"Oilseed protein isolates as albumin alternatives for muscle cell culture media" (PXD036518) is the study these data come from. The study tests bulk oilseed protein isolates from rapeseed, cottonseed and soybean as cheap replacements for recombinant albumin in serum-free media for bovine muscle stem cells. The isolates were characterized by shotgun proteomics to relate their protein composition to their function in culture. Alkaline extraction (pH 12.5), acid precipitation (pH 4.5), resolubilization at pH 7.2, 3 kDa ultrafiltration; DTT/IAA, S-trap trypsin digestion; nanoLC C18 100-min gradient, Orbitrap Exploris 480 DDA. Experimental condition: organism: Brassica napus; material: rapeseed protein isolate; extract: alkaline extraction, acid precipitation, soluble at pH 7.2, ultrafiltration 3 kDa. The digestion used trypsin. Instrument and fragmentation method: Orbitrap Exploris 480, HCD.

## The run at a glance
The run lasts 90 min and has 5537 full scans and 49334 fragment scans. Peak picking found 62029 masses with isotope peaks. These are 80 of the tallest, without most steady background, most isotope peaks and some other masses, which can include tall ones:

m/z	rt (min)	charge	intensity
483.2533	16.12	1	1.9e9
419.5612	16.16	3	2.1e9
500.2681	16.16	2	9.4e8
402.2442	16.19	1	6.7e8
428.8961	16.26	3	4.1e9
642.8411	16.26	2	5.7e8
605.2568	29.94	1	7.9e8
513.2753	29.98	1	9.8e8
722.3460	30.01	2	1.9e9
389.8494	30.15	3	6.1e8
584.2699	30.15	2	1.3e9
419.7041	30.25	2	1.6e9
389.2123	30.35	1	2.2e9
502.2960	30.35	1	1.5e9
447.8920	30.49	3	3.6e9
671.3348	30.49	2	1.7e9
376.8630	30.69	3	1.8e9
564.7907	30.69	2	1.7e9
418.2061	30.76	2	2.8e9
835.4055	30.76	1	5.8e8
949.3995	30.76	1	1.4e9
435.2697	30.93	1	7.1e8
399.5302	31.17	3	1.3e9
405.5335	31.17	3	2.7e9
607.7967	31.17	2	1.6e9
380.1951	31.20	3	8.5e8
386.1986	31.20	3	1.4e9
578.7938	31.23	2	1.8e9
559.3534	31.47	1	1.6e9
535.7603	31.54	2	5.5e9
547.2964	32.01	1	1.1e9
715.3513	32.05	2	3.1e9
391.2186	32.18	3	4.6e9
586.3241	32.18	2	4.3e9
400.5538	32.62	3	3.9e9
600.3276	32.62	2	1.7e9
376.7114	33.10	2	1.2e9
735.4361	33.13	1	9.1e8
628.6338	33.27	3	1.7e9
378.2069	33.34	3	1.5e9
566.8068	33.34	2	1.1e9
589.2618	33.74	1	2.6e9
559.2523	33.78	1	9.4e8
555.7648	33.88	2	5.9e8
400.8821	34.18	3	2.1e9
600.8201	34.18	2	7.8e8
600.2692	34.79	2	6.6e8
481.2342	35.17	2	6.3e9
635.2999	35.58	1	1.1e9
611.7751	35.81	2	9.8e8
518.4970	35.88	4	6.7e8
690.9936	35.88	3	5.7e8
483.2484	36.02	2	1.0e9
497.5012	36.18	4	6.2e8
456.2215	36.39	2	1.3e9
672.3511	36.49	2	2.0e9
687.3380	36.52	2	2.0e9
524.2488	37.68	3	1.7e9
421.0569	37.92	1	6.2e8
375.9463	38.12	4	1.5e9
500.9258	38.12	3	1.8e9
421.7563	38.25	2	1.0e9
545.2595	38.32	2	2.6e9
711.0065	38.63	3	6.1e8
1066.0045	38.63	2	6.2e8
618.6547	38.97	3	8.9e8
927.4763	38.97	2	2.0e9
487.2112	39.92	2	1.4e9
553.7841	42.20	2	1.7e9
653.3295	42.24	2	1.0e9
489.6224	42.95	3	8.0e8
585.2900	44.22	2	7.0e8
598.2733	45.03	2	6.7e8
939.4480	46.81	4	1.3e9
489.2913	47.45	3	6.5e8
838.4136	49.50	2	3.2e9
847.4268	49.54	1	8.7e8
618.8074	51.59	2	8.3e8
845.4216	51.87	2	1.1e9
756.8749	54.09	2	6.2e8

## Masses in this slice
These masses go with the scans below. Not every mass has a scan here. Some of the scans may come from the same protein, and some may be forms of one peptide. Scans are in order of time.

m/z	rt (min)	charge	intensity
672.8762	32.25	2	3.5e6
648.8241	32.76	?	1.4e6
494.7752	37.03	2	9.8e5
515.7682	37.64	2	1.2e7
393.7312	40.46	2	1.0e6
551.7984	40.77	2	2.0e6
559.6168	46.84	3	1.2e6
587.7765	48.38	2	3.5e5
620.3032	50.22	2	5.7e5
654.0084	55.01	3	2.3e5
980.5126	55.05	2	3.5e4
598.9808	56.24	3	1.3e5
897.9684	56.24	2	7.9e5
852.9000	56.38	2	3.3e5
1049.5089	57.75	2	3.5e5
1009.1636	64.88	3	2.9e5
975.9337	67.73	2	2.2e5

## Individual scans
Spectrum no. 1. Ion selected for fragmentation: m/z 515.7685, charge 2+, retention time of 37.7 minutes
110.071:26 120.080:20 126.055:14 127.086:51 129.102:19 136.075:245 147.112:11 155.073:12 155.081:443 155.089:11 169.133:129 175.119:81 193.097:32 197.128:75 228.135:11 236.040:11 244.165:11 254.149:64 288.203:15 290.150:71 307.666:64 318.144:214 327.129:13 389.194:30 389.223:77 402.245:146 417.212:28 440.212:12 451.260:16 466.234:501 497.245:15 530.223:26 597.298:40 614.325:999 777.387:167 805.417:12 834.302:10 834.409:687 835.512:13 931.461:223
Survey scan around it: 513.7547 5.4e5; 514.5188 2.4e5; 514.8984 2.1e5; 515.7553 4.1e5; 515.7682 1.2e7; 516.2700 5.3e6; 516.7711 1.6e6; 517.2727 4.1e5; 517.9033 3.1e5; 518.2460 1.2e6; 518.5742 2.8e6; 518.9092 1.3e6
Candidates, best first:
* VPGYPDNIR (99%)
Peak identities: 175.12: y1, 288.20: y2, 402.25: y3, 614.33: y5, 307.67: y5++, 777.39: y6, 389.19: y6++, 834.41: y7, 931.46: y8, 466.23: y8++, 197.13: b2, 254.15: b3, 417.21: b4, 597.30: y5-NH3, 169.13: a2, 127.09: int PG-CO, 155.08: int PG, 228.14: int NI, 318.14: int PGY, 327.13: int PDN, 440.21: int PDNI, 530.22: int PGYPD, 136.08: immonium Y

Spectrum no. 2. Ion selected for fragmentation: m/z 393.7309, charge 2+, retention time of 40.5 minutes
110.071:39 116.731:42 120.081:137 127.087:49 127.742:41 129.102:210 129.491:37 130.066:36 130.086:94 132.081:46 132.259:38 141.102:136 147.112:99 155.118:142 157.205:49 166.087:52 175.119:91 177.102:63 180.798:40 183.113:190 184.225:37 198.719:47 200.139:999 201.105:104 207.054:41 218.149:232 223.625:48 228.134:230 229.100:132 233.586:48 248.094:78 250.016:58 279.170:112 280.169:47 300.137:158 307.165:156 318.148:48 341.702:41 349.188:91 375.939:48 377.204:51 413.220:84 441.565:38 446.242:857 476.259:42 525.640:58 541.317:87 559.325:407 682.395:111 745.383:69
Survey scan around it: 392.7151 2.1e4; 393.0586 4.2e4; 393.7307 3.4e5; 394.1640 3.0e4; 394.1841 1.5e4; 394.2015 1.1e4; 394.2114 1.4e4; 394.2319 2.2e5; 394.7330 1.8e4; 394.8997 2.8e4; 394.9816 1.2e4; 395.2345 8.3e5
Candidates, best first:
* NILPMAK (98%)
Peak identities: 147.11: y1, 218.15: y2, 349.19: y3, 446.24: y4, 223.63: y4++, 559.33: y5, 280.17: y5++, 228.13: b2, 129.10: y1-H2O, 130.09: y1-NH3, 200.14: a2, 201.11: int PM-CO, 229.10: int PM, 300.14: int PMA, 413.22: int LPMA

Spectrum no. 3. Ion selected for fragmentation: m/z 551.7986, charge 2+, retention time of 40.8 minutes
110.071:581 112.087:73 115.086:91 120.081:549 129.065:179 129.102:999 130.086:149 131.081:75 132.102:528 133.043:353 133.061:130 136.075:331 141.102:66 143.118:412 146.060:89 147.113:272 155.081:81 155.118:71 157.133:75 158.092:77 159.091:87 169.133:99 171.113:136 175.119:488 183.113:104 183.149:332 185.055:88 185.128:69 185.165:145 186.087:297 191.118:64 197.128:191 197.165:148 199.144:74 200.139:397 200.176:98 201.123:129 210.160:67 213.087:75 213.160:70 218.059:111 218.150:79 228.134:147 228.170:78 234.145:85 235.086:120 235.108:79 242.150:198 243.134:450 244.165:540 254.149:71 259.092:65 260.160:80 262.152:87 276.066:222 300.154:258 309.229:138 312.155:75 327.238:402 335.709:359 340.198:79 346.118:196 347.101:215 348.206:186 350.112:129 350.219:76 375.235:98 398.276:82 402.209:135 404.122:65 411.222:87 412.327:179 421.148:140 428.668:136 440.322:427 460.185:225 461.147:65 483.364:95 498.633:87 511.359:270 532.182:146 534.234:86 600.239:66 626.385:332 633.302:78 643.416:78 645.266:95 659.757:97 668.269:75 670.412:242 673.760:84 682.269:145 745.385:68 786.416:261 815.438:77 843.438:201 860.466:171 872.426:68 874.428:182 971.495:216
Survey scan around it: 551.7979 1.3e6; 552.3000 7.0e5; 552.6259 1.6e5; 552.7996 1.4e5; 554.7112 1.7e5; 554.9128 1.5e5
Candidates, best first:
* KVVIADC(+57.02)GQL (99%)
Peak identities: 132.10: y1, 260.16: y2, 228.17: b2, 327.24: b3, 440.32: b4, 511.36: b5, 626.39: b6, 786.42: b7, 843.44: b8, 971.50: b9, 242.15: y2-H2O, 243.13: y2-NH3, 300.15: y3-NH3, 460.19: y4-NH3, 645.27: y6-H2O, 210.16: b2-H2O, 309.23: b3-H2O, 200.18: a2, 412.33: a4, 483.36: a5, 815.44: a8, 346.12: int C(+57.02)GQ, 347.10: int ADC(+57.02), 404.12: int ADC(+57.02)G, 461.15: int DC(+57.02)GQ, 133.04: immonium C(cam)

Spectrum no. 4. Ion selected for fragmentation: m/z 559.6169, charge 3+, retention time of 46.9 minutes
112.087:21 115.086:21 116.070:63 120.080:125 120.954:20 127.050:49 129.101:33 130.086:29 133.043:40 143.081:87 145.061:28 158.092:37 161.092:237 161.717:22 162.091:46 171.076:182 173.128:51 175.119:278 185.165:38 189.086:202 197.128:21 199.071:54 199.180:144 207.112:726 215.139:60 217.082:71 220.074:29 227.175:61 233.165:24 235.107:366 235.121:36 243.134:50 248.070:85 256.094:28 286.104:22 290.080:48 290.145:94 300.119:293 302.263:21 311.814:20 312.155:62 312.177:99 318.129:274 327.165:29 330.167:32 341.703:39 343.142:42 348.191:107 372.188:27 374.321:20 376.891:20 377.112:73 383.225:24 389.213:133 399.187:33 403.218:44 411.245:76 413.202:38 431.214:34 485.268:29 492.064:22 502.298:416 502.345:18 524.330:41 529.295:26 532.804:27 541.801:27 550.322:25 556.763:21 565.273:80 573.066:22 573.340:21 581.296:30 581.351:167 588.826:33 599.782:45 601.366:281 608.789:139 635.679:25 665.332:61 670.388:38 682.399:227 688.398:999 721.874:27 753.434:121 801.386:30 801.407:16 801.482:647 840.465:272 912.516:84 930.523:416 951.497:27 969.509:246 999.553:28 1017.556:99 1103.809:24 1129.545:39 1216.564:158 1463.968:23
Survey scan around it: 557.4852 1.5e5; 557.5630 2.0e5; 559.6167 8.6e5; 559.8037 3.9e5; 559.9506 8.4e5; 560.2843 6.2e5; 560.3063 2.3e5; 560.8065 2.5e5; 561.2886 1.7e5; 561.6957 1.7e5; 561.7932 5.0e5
Candidates, best first:
* SFLISC(+57.02)ESATGLVHR (99%)
Peak identities: 175.12: y1, 312.18: y2, 411.25: y3, 524.33: y4, 581.35: y5, 682.40: y6, 341.70: y6++, 753.43: y7, 840.47: y8, 969.51: y9, 1129.55: y10, 565.27: y10++, 1216.56: y11, 608.79: y11++, 665.33: y12++, 721.87: y13++, 235.11: b2, 348.19: b3, 158.09: y1-NH3, 951.50: y9-H2O, 556.76: y10-NH3++, 599.78: y11-H2O++, 207.11: a2, 377.11: int SC(+57.02)E, 112.09: immonium R-NH3, 120.08: immonium F, 133.04: immonium C(cam)

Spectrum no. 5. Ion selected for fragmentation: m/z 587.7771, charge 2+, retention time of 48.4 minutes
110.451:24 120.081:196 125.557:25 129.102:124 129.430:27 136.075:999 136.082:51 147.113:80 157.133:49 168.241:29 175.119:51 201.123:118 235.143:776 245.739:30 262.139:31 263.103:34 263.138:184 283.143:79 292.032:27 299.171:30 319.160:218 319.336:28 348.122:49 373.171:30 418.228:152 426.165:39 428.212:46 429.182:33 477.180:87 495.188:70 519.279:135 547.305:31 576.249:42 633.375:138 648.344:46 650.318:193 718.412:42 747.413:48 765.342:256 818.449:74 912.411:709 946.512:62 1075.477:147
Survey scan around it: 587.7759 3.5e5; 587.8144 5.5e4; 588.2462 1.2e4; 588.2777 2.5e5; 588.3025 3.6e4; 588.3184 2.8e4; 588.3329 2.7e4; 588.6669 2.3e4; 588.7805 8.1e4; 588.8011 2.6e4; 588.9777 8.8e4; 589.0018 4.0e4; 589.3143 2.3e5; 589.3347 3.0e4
Candidates, best first:
* VYFDMTVGDK (99%)
Peak identities: 147.11: y1, 262.14: y2, 319.16: y3, 418.23: y4, 519.28: y5, 650.32: y6, 765.34: y7, 912.41: y8, 1075.48: y9, 263.14: b2, 129.10: y1-H2O, 235.14: a2, 201.12: int TV, 263.10: int FD, 348.12: int DMT, 373.17: int TVGD, 426.17: int YFD, 495.19: int FDMT, 120.08: immonium F, 136.08: immonium Y

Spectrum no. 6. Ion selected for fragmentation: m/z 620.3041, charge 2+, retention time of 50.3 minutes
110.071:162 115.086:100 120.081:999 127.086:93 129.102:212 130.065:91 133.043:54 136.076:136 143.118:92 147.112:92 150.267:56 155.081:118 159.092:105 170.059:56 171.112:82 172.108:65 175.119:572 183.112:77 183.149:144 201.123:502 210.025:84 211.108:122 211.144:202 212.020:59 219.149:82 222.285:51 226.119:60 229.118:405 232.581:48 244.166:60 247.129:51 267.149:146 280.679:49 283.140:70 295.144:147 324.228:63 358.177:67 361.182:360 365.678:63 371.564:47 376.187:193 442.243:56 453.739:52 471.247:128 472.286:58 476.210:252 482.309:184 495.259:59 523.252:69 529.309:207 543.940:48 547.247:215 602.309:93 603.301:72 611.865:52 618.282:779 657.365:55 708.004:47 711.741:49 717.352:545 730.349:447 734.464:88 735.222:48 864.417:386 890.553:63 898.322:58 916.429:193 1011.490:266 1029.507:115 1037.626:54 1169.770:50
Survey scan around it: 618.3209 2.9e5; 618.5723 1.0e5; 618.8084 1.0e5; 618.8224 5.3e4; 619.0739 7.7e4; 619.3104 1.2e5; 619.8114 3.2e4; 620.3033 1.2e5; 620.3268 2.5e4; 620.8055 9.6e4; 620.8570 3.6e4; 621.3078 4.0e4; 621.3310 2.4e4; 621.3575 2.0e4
Candidates, best first:
* EVFFVAAN(+0.98)GER (99%)
Peak identities: 175.12: y1, 361.18: y3, 476.21: y4, 547.25: y5, 618.28: y6, 717.35: y7, 864.42: y8, 1011.49: y9, 229.12: b2, 376.19: b3, 523.25: b4, 211.11: b2-H2O, 358.18: b3-H2O, 201.12: a2, 495.26: a4, 143.12: int VA-CO, 171.11: int VA, 267.15: int FF-CO, 295.14: int FF, 120.08: immonium F

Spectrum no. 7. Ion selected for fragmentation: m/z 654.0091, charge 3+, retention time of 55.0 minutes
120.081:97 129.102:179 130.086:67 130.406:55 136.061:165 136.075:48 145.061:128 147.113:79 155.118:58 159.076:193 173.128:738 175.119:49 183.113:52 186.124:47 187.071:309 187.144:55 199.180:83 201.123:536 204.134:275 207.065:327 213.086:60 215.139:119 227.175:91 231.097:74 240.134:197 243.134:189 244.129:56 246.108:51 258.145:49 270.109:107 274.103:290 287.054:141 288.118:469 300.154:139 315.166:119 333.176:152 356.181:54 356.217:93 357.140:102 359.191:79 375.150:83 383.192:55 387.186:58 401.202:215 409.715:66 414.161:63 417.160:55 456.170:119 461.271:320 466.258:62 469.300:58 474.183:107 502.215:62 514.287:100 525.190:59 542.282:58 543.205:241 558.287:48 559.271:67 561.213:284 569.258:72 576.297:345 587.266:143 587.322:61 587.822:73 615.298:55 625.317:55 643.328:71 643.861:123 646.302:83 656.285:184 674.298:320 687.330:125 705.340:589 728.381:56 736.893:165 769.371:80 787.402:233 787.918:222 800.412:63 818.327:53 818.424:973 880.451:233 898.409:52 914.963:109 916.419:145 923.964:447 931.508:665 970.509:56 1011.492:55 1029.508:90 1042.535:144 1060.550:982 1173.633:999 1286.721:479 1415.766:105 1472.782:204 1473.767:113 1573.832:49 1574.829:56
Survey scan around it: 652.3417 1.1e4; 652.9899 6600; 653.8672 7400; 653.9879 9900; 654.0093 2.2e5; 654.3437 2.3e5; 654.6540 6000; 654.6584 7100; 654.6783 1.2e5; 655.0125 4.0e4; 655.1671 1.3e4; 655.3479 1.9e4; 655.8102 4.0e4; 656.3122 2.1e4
Candidates, best first:
* ISGETGEILEILEDKEGK (99%)
Peak identities: 147.11: y1, 204.13: y2, 333.18: y3, 461.27: y4, 576.30: y5, 705.34: y6, 818.42: y7, 409.72: y7++, 931.51: y8, 466.26: y8++, 1060.55: y9, 1173.63: y10, 587.32: y10++, 1286.72: y11, 643.86: y11++, 1415.77: y12, 1472.78: y13, 736.89: y13++, 1573.83: y14, 880.45: y16++, 923.96: y17++, 201.12: b2, 258.15: b3, 387.19: b4, 674.30: b7, 1029.51: b10, 129.10: y1-H2O, 130.09: y1-NH3, 186.12: y2-H2O, 315.17: y3-H2O, 558.29: y5-H2O, 559.27: y5-NH3, 687.33: y6-H2O, 800.41: y7-H2O, 401.20: y7-NH3++, 1042.54: y9-H2O, 728.38: y13-NH3++, 914.96: y17-H2O++, 183.11: b2-H2O, 240.13: b3-H2O, 656.29: b7-H2O, 769.37: b8-H2O, 1011.49: b10-H2O, 173.13: a2, 359.19: a4, 646.30: a7, 145.06: int SG, 159.08: int TG, 187.07: int GE, 199.18: int IL-CO, 213.09: int ET-H2O, 215.14: int EI-CO, 227.18: int IL, 231.10: int ET, 243.13: int EI, 244.13: int DK, 270.11: int GET-H2O, 274.10: int SGE, 288.12: int GET, 300.15: int GEI, 356.22: int EIL, 375.15: int SGET, 417.16: int ETGE, 469.30: int ILEI, 502.22: int EDKE, 587.82: y10++ isotope, 1574.83: y14 isotope

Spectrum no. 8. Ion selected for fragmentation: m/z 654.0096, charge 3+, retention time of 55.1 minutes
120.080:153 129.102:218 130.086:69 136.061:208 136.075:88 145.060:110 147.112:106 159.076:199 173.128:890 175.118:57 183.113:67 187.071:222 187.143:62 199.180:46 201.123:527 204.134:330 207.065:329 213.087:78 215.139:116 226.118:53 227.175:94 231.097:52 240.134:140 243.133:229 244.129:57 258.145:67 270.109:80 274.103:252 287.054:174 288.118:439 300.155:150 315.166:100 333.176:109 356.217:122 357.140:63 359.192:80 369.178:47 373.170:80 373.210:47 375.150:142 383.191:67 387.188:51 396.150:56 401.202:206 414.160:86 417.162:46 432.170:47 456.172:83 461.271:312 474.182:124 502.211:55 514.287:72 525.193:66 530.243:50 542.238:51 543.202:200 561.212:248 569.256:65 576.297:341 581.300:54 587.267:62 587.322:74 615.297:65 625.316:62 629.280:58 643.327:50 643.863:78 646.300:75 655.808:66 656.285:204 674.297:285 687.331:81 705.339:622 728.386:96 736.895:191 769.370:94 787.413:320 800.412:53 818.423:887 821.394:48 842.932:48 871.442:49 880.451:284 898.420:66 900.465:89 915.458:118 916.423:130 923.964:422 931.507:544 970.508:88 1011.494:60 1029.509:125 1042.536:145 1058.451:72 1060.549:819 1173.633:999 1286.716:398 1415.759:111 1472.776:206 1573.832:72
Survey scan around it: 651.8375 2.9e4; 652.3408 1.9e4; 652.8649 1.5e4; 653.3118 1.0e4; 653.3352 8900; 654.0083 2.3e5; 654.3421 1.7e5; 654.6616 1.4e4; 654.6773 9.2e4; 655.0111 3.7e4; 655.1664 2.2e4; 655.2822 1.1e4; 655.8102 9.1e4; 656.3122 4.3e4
The same precursor as scan 7 and at about the same time. Shared peaks include scan 7's y11, y11++, y12, y13, y13++, y14, y16++ and y17++.
Candidates, best first:
* ISGETGEILEILEDKEGK (99%)
Peak identities: 147.11: y1, 204.13: y2, 333.18: y3, 461.27: y4, 576.30: y5, 705.34: y6, 818.42: y7, 931.51: y8, 1060.55: y9, 1173.63: y10, 587.32: y10++, 1286.72: y11, 643.86: y11++, 1415.76: y12, 1472.78: y13, 736.90: y13++, 1573.83: y14, 787.41: y14++, 880.45: y16++, 923.96: y17++, 201.12: b2, 258.15: b3, 387.19: b4, 674.30: b7, 900.47: b9, 1029.51: b10, 129.10: y1-H2O, 130.09: y1-NH3, 315.17: y3-H2O, 687.33: y6-H2O, 800.41: y7-H2O, 401.20: y7-NH3++, 1042.54: y9-H2O, 728.39: y13-NH3++, 842.93: y15-H2O++, 871.44: y16-H2O++, 915.46: y17-NH3++, 183.11: b2-H2O, 240.13: b3-H2O, 369.18: b4-H2O, 656.29: b7-H2O, 769.37: b8-H2O, 1011.49: b10-H2O, 173.13: a2, 359.19: a4, 646.30: a7, 145.06: int SG, 159.08: int TG, 187.07: int GE, 199.18: int IL-CO, 213.09: int ET-H2O, 215.14: int EI-CO, 227.18: int IL, 231.10: int ET, 243.13: int EI, 244.13: int DK, 270.11: int GET-H2O, 274.10: int SGE, 288.12: int GET, 300.16: int GEI, 356.22: int EIL, 373.17: int EDK, 375.15: int SGET, 417.16: int ETGE, 502.21: int EDKE

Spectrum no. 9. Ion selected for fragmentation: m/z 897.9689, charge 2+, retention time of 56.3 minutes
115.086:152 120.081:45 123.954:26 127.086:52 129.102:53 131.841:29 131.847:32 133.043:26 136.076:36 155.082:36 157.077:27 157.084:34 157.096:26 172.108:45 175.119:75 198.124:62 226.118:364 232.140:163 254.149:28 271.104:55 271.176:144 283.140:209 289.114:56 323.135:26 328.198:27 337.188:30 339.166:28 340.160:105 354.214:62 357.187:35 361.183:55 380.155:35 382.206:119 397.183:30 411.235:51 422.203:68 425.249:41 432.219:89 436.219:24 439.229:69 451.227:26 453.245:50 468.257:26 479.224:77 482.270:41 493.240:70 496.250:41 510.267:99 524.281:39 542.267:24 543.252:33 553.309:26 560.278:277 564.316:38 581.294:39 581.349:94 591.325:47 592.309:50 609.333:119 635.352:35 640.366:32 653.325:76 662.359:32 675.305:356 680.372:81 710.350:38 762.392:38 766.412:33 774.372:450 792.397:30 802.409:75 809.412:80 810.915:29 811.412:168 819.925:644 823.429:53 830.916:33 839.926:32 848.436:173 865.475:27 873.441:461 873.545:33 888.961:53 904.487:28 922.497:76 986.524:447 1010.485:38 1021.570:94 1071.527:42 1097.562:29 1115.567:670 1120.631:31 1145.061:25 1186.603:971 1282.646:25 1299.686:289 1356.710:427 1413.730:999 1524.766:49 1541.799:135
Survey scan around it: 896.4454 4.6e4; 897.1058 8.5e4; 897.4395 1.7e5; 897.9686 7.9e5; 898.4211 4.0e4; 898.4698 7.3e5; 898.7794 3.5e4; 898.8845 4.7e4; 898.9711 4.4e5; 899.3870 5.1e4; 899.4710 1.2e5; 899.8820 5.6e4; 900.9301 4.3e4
Candidates, best first:
* VGPQGGLAELVVDQAEGR (99%)
Peak identities: 175.12: y1, 232.14: y2, 361.18: y3, 432.22: y4, 560.28: y5, 675.31: y6, 774.37: y7, 873.44: y8, 986.52: y9, 1115.57: y10, 1186.60: y11, 1299.69: y12, 1356.71: y13, 1413.73: y14, 1541.80: y15, 819.93: y16++, 848.44: y17++, 157.10: b2, 254.15: b3, 382.21: b4, 439.23: b5, 496.25: b6, 609.33: b7, 680.37: b8, 809.41: b9, 922.50: b10, 1021.57: b11, 1120.63: b12, 542.27: y5-H2O, 543.25: y5-NH3, 1097.56: y10-H2O, 1524.77: y15-NH3, 762.39: y15-H2O++, 810.92: y16-H2O++, 811.41: y16-NH3++, 839.93: y17-NH3++, 422.20: b5-NH3, 479.22: b6-NH3, 591.33: b7-H2O, 592.31: b7-NH3, 662.36: b8-H2O, 904.49: b10-H2O, 129.10: a2, 354.21: a4, 411.24: a5, 468.26: a6, 888.96: p-H2O++, 127.09: int GP-CO, 155.08: int GP, 198.12: int PQ-CO, 226.12: int PQ, 283.14: int GPQ, 340.16: int GPQG, 453.25: int PQGGL, 524.28: int PQGGLA

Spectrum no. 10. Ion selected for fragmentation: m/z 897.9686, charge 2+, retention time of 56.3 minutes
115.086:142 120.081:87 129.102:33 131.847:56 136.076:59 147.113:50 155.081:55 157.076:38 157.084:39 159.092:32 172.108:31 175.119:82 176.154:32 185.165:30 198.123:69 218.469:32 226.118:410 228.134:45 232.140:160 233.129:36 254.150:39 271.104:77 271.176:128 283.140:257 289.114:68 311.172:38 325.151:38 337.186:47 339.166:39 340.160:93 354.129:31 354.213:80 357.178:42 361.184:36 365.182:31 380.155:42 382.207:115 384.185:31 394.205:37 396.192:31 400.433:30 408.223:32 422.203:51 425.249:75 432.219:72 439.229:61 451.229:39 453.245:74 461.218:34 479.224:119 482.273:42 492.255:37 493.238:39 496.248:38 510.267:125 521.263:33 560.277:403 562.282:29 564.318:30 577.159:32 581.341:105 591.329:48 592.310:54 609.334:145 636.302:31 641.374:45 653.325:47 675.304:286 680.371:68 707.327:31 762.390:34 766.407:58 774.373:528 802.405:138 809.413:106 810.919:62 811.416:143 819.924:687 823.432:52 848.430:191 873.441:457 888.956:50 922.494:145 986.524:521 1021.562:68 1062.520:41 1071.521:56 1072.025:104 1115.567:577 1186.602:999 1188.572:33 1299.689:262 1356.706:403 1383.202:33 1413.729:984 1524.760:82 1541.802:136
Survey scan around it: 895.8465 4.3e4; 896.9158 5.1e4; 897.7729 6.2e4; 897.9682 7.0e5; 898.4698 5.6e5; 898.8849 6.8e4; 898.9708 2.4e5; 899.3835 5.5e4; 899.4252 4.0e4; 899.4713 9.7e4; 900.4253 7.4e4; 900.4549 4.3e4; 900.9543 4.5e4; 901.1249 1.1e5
The same precursor as scan 9 and at about the same time. Recurring here: scan 9's y9, y10, y11, y12, y13, y14, y16++ and y17++.
Candidates, best first:
* VGPQGGLAELVVDQAEGR (99%)
Peak identities: 175.12: y1, 232.14: y2, 361.18: y3, 432.22: y4, 560.28: y5, 675.30: y6, 774.37: y7, 873.44: y8, 986.52: y9, 1115.57: y10, 1186.60: y11, 1299.69: y12, 1356.71: y13, 1413.73: y14, 819.92: y16++, 848.43: y17++, 254.15: b3, 382.21: b4, 439.23: b5, 496.25: b6, 609.33: b7, 680.37: b8, 809.41: b9, 922.49: b10, 1021.56: b11, 1524.76: y15-NH3, 762.39: y15-H2O++, 810.92: y16-H2O++, 811.42: y16-NH3++, 365.18: b4-NH3, 422.20: b5-NH3, 479.22: b6-NH3, 591.33: b7-H2O, 592.31: b7-NH3, 129.10: a2, 354.21: a4, 581.34: a7, 888.96: p-H2O++, 155.08: int GP, 198.12: int PQ-CO, 226.12: int PQ, 228.13: int GGL, 283.14: int GPQ, 340.16: int GPQG, 453.25: int PQGGL

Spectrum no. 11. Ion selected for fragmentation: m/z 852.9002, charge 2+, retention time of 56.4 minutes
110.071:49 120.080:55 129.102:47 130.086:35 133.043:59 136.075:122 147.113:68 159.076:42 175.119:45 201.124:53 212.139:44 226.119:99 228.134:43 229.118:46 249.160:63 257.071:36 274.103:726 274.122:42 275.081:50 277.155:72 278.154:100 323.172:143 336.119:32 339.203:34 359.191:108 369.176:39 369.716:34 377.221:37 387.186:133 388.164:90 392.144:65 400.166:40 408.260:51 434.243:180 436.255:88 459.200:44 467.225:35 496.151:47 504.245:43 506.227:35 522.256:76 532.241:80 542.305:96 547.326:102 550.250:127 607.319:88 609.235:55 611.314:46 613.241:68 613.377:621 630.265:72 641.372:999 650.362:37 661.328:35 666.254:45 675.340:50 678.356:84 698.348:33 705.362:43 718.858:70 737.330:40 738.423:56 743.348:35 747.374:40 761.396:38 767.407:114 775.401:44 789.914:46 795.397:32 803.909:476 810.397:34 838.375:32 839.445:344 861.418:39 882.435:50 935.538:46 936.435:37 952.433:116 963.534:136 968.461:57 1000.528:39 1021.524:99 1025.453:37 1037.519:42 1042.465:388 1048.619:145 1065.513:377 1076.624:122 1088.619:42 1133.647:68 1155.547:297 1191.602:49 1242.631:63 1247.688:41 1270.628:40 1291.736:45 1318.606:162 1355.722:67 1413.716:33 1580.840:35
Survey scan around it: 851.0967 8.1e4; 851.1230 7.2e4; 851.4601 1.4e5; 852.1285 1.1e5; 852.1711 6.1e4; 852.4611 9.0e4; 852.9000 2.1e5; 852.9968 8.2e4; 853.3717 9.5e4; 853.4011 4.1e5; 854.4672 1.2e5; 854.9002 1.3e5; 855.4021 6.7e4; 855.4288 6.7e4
Candidates, best first:
* TGDLYIC(+57.02)DGYLGVMK (70%)
* TGDLYIC(+57.02)DGYIGVMK (30%)
The sequence fits with Ile and with Leu.
Peak identities (top candidate): 147.11: y1, 278.15: y2, 377.22: y3, 434.24: y4, 547.33: y5, 767.41: y7, 882.44: y8, 1042.47: y9, 1155.55: y10, 1318.61: y11, 159.08: b2, 274.10: b3, 387.19: b4, 550.25: b5, 129.10: y1-H2O, 130.09: y1-NH3, 369.18: b4-H2O, 532.24: b5-H2O, 359.19: a4, 522.26: a5, 336.12: int DGY, 496.15: int C(+57.02)DGY, 133.04: immonium C(cam), 136.08: immonium Y

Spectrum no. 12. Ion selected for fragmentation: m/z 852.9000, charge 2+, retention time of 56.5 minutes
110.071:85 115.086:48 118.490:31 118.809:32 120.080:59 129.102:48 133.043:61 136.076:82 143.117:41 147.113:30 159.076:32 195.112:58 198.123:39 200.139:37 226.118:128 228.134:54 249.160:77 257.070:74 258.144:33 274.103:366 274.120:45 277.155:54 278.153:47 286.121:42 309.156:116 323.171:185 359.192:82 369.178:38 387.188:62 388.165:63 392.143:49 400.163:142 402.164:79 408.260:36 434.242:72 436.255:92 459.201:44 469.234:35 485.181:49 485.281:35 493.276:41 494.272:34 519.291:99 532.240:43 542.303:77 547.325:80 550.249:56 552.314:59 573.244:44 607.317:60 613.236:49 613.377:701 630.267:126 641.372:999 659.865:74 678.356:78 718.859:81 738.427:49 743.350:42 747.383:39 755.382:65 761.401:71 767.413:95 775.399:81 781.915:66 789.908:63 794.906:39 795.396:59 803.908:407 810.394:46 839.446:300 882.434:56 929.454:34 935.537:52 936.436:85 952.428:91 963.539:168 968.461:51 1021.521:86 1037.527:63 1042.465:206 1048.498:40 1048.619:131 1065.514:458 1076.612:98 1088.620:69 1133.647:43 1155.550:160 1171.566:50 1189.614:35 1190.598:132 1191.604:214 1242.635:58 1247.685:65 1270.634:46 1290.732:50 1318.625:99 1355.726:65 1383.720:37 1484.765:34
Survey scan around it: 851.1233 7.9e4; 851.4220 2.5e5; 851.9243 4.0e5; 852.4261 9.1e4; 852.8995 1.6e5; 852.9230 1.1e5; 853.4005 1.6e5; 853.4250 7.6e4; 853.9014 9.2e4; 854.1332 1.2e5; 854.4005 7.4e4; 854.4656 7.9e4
Candidates, best first:
* TGDLYIC(+57.02)DGYLGVMK (70%)
* TGDLYIC(+57.02)DGYIGVMK (30%)
The sequence fits with Ile and with Leu.
Peak identities (top candidate): 147.11: y1, 278.15: y2, 434.24: y4, 547.33: y5, 767.41: y7, 882.43: y8, 1042.47: y9, 1155.55: y10, 1318.63: y11, 159.08: b2, 274.10: b3, 387.19: b4, 550.25: b5, 129.10: y1-H2O, 369.18: b4-H2O, 532.24: b5-H2O, 359.19: a4, 133.04: immonium C(cam), 136.08: immonium Y

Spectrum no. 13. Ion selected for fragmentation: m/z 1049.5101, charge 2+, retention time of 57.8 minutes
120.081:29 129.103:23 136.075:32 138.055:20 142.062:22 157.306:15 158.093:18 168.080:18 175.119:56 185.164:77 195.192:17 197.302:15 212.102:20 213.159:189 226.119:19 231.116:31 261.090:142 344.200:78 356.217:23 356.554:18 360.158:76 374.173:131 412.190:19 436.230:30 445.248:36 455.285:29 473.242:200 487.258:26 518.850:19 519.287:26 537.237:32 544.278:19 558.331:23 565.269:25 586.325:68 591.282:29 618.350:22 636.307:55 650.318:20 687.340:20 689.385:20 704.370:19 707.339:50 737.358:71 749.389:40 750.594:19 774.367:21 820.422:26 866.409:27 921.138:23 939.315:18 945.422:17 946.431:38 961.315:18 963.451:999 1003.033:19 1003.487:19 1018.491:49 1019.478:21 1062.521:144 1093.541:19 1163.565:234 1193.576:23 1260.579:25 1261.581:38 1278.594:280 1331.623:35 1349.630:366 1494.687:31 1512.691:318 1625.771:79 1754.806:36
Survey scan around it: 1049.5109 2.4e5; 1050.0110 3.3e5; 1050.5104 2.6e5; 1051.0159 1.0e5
Candidates, best first:
* IVMELYADTVPETAENFR (99%)
Peak identities: 175.12: y1, 436.23: y3, 565.27: y4, 636.31: y5, 737.36: y6, 963.45: y8, 1062.52: y9, 1163.57: y10, 1278.59: y11, 1349.63: y12, 1512.69: y13, 1625.77: y14, 1754.81: y15, 213.16: b2, 344.20: b3, 473.24: b4, 586.33: b5, 749.39: b6, 820.42: b7, 158.09: y1-NH3, 946.43: y8-NH3, 1260.58: y11-H2O, 1331.62: y12-H2O, 1494.69: y13-H2O, 1018.49: b9-H2O, 185.16: a2, 445.25: a4, 558.33: a5, 231.12: int VM, 261.09: int ME, 360.16: int VME, 374.17: int MEL, 537.24: int MELY, 120.08: immonium F, 136.08: immonium Y, 1261.58: y11-H2O isotope

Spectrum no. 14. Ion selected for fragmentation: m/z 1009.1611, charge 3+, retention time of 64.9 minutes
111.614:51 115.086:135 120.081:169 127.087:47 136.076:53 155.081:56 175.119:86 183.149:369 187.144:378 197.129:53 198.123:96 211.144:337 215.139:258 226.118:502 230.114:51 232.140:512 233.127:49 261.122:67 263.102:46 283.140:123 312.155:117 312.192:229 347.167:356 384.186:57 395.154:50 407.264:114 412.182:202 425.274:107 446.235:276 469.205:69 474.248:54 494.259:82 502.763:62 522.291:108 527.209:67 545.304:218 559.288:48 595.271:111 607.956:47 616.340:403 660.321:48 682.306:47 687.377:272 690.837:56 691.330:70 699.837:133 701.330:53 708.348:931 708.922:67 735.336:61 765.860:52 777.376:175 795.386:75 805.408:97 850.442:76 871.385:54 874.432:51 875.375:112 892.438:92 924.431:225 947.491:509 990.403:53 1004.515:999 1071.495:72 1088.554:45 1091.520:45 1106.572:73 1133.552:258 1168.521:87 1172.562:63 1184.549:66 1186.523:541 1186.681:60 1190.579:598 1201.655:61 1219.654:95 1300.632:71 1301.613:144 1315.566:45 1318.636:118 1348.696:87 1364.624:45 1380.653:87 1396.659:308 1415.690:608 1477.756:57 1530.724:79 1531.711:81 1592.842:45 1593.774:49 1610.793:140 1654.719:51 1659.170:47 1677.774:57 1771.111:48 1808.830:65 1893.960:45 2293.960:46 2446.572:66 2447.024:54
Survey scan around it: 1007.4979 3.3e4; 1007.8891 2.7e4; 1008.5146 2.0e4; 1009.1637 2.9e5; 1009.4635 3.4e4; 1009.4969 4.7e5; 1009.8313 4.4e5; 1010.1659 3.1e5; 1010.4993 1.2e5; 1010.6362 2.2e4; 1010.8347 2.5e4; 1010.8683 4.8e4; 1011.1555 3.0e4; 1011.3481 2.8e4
Candidates, best first:
* TIPIPVDGPESIEFDPQGEGPYAAVVDGR (99%)
Peak identities: 175.12: y1, 232.14: y2, 347.17: y3, 446.24: y4, 545.30: y5, 616.34: y6, 687.38: y7, 850.44: y8, 947.49: y9, 474.25: y9++, 1004.52: y10, 502.76: y10++, 1133.55: y11, 1190.58: y12, 1318.64: y13, 1415.69: y14, 708.35: y14++, 1530.72: y15, 765.86: y15++, 1677.77: y16, 215.14: b2, 312.19: b3, 425.27: b4, 1106.57: b11, 1219.65: b12, 1348.70: b13, 1610.79: b15, 1172.56: y12-H2O, 1300.63: y13-H2O, 1301.61: y13-NH3, 699.84: y14-NH3++, 197.13: b2-H2O, 407.26: b4-H2O, 1088.55: b11-H2O, 1201.66: b12-H2O, 1477.76: b14-H2O, 187.14: a2, 127.09: int GP-CO, 155.08: int GP, 183.15: int IP-CO, 198.12: int PQ-CO, 211.14: int IP, 226.12: int PQ, 233.13: int PY-CO, 261.12: int PY, 263.10: int FD, 283.14: int PQG, 312.16: int PVD, 412.18: int PQGE, 469.21: int PQGEG, 522.29: int PIPVD, 595.27: int PVDGPE, 120.08: immonium F, 136.08: immonium Y

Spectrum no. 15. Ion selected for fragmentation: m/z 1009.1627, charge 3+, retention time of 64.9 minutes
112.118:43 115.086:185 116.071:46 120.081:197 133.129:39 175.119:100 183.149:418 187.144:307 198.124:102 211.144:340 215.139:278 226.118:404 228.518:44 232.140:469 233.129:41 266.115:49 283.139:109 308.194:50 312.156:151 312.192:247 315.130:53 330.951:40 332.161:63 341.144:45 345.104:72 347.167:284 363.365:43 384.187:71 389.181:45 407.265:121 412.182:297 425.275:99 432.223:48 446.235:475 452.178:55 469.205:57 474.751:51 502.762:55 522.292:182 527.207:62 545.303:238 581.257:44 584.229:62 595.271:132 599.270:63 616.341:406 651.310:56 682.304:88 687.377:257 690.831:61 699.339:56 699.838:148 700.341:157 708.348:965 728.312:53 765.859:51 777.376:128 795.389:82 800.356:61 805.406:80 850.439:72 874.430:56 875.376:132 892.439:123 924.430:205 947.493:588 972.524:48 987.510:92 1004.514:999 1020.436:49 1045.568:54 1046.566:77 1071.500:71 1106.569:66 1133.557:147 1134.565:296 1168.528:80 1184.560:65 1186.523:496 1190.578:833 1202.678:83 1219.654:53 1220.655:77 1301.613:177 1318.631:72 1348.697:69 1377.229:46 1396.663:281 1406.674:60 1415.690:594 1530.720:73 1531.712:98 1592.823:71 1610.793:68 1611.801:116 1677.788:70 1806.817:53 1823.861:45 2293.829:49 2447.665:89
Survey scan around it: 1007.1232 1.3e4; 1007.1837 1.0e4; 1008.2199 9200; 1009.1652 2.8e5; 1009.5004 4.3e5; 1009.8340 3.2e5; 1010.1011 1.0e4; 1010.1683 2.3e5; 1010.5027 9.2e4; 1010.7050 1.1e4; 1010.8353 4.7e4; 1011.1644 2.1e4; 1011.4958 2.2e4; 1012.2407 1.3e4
Same precursor as scan 14 and at about the same time. Recurring here: that scan's y11, y12, y13, y14, y14++, y15, y15++ and y16.
Candidates, best first:
* TIPIPVDGPESIEFDPQGEGPYAAVVDGR (99%)
Peak identities: 175.12: y1, 232.14: y2, 347.17: y3, 446.24: y4, 545.30: y5, 616.34: y6, 687.38: y7, 850.44: y8, 947.49: y9, 1004.51: y10, 502.76: y10++, 1133.56: y11, 1190.58: y12, 1318.63: y13, 1415.69: y14, 708.35: y14++, 1530.72: y15, 765.86: y15++, 1677.79: y16, 1806.82: y17, 215.14: b2, 312.19: b3, 425.28: b4, 1106.57: b11, 1219.65: b12, 1348.70: b13, 1610.79: b15, 1301.61: y13-NH3, 651.31: y13-NH3++, 699.34: y14-H2O++, 699.84: y14-NH3++, 407.27: b4-H2O, 187.14: a2, 183.15: int IP-CO, 198.12: int PQ-CO, 211.14: int IP, 226.12: int PQ, 283.14: int PQG, 308.19: int PIP, 312.16: int PVD, 315.13: int QGE, 332.16: int PYA, 341.14: int DPQ, 389.18: int GPYA, 412.18: int PQGE, 469.21: int PQGEG, 522.29: int PIPVD, 595.27: int PVDGPE, 120.08: immonium F, 700.34: y14-NH3++ isotope, 1220.66: b12 isotope, 1531.71: y15 isotope, 1611.80: b15 isotope

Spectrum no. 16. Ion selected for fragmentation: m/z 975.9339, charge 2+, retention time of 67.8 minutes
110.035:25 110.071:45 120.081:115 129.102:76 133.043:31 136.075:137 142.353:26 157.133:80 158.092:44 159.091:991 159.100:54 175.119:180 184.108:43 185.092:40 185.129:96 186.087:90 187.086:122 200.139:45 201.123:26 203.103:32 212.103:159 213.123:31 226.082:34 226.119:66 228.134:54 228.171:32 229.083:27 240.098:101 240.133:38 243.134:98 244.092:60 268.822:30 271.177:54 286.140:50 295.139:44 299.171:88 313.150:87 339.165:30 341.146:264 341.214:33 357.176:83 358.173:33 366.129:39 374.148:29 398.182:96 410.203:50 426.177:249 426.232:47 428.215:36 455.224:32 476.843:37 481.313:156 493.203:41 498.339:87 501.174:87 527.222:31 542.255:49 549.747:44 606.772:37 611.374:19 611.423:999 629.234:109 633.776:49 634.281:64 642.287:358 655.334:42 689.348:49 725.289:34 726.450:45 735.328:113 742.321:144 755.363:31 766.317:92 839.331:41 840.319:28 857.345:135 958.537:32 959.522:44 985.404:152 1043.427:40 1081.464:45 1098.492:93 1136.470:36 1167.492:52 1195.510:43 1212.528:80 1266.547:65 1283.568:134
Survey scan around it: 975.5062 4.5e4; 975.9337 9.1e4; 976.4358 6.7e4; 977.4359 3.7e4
Candidates, best first: no peptide assigned

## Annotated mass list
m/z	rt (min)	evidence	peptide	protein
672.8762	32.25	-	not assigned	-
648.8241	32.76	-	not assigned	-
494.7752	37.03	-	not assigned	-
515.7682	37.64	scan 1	VPGYPDNIR	F-box domain-containing protein (A0ABQ8A1A1)
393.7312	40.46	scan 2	NILPMAK	F-box domain-containing protein (A0ABQ8A1A1)
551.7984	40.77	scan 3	KVVIADC(+57.02)GQL	Peptidyl-prolyl cis-trans isomerase (A0ABQ8BWF6)
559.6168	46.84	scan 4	SFLISC(+57.02)ESATGLVHR	F-box domain-containing protein (A0ABQ8A1A1)
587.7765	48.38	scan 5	VYFDMTVGDK	Peptidyl-prolyl cis-trans isomerase (A0ABQ8BWF6)
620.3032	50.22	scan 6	EVFFVAAN(+0.98)GER	F-box domain-containing protein (A0ABQ8A1A1)
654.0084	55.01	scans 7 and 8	ISGETGEILEILEDKEGK	F-box domain-containing protein (A0ABQ8A1A1)
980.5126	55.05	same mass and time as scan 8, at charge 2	ISGETGEILEILEDKEGK	F-box domain-containing protein (A0ABQ8A1A1)
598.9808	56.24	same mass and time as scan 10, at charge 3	VGPQGGLAELVVDQAEGR	F-box domain-containing protein (A0ABQ8A1A1)
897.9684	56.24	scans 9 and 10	VGPQGGLAELVVDQAEGR	F-box domain-containing protein (A0ABQ8A1A1)
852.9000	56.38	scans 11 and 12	TGDLYIC(+57.02)DGYLGVMK (I or L uncertain)	a variant or close relative of F-box domain-containing protein (A0ABQ8A1A1)
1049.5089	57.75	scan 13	IVMELYADTVPETAENFR	Peptidyl-prolyl cis-trans isomerase (A0ABQ8BWF6)
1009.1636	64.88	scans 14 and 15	TIPIPVDGPESIEFDPQGEGPYAAVVDGR	F-box domain-containing protein (A0ABQ8A1A1)
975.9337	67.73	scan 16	not assigned	-

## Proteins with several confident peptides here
- Scans 1, 2, 4, 6, 7, 8, 9, 10, 11, 12, 14 and 15: 8 peptides of F-box domain-containing protein (HID58_062382, A0ABQ8A1A1) or of its close relatives.
- Scans 3, 5 and 13: 3 peptides of Peptidyl-prolyl cis-trans isomerase (HID58_032472, A0ABQ8BWF6). These scans cover residues 6-15, 20-37 and 162-171 of its 171 residues.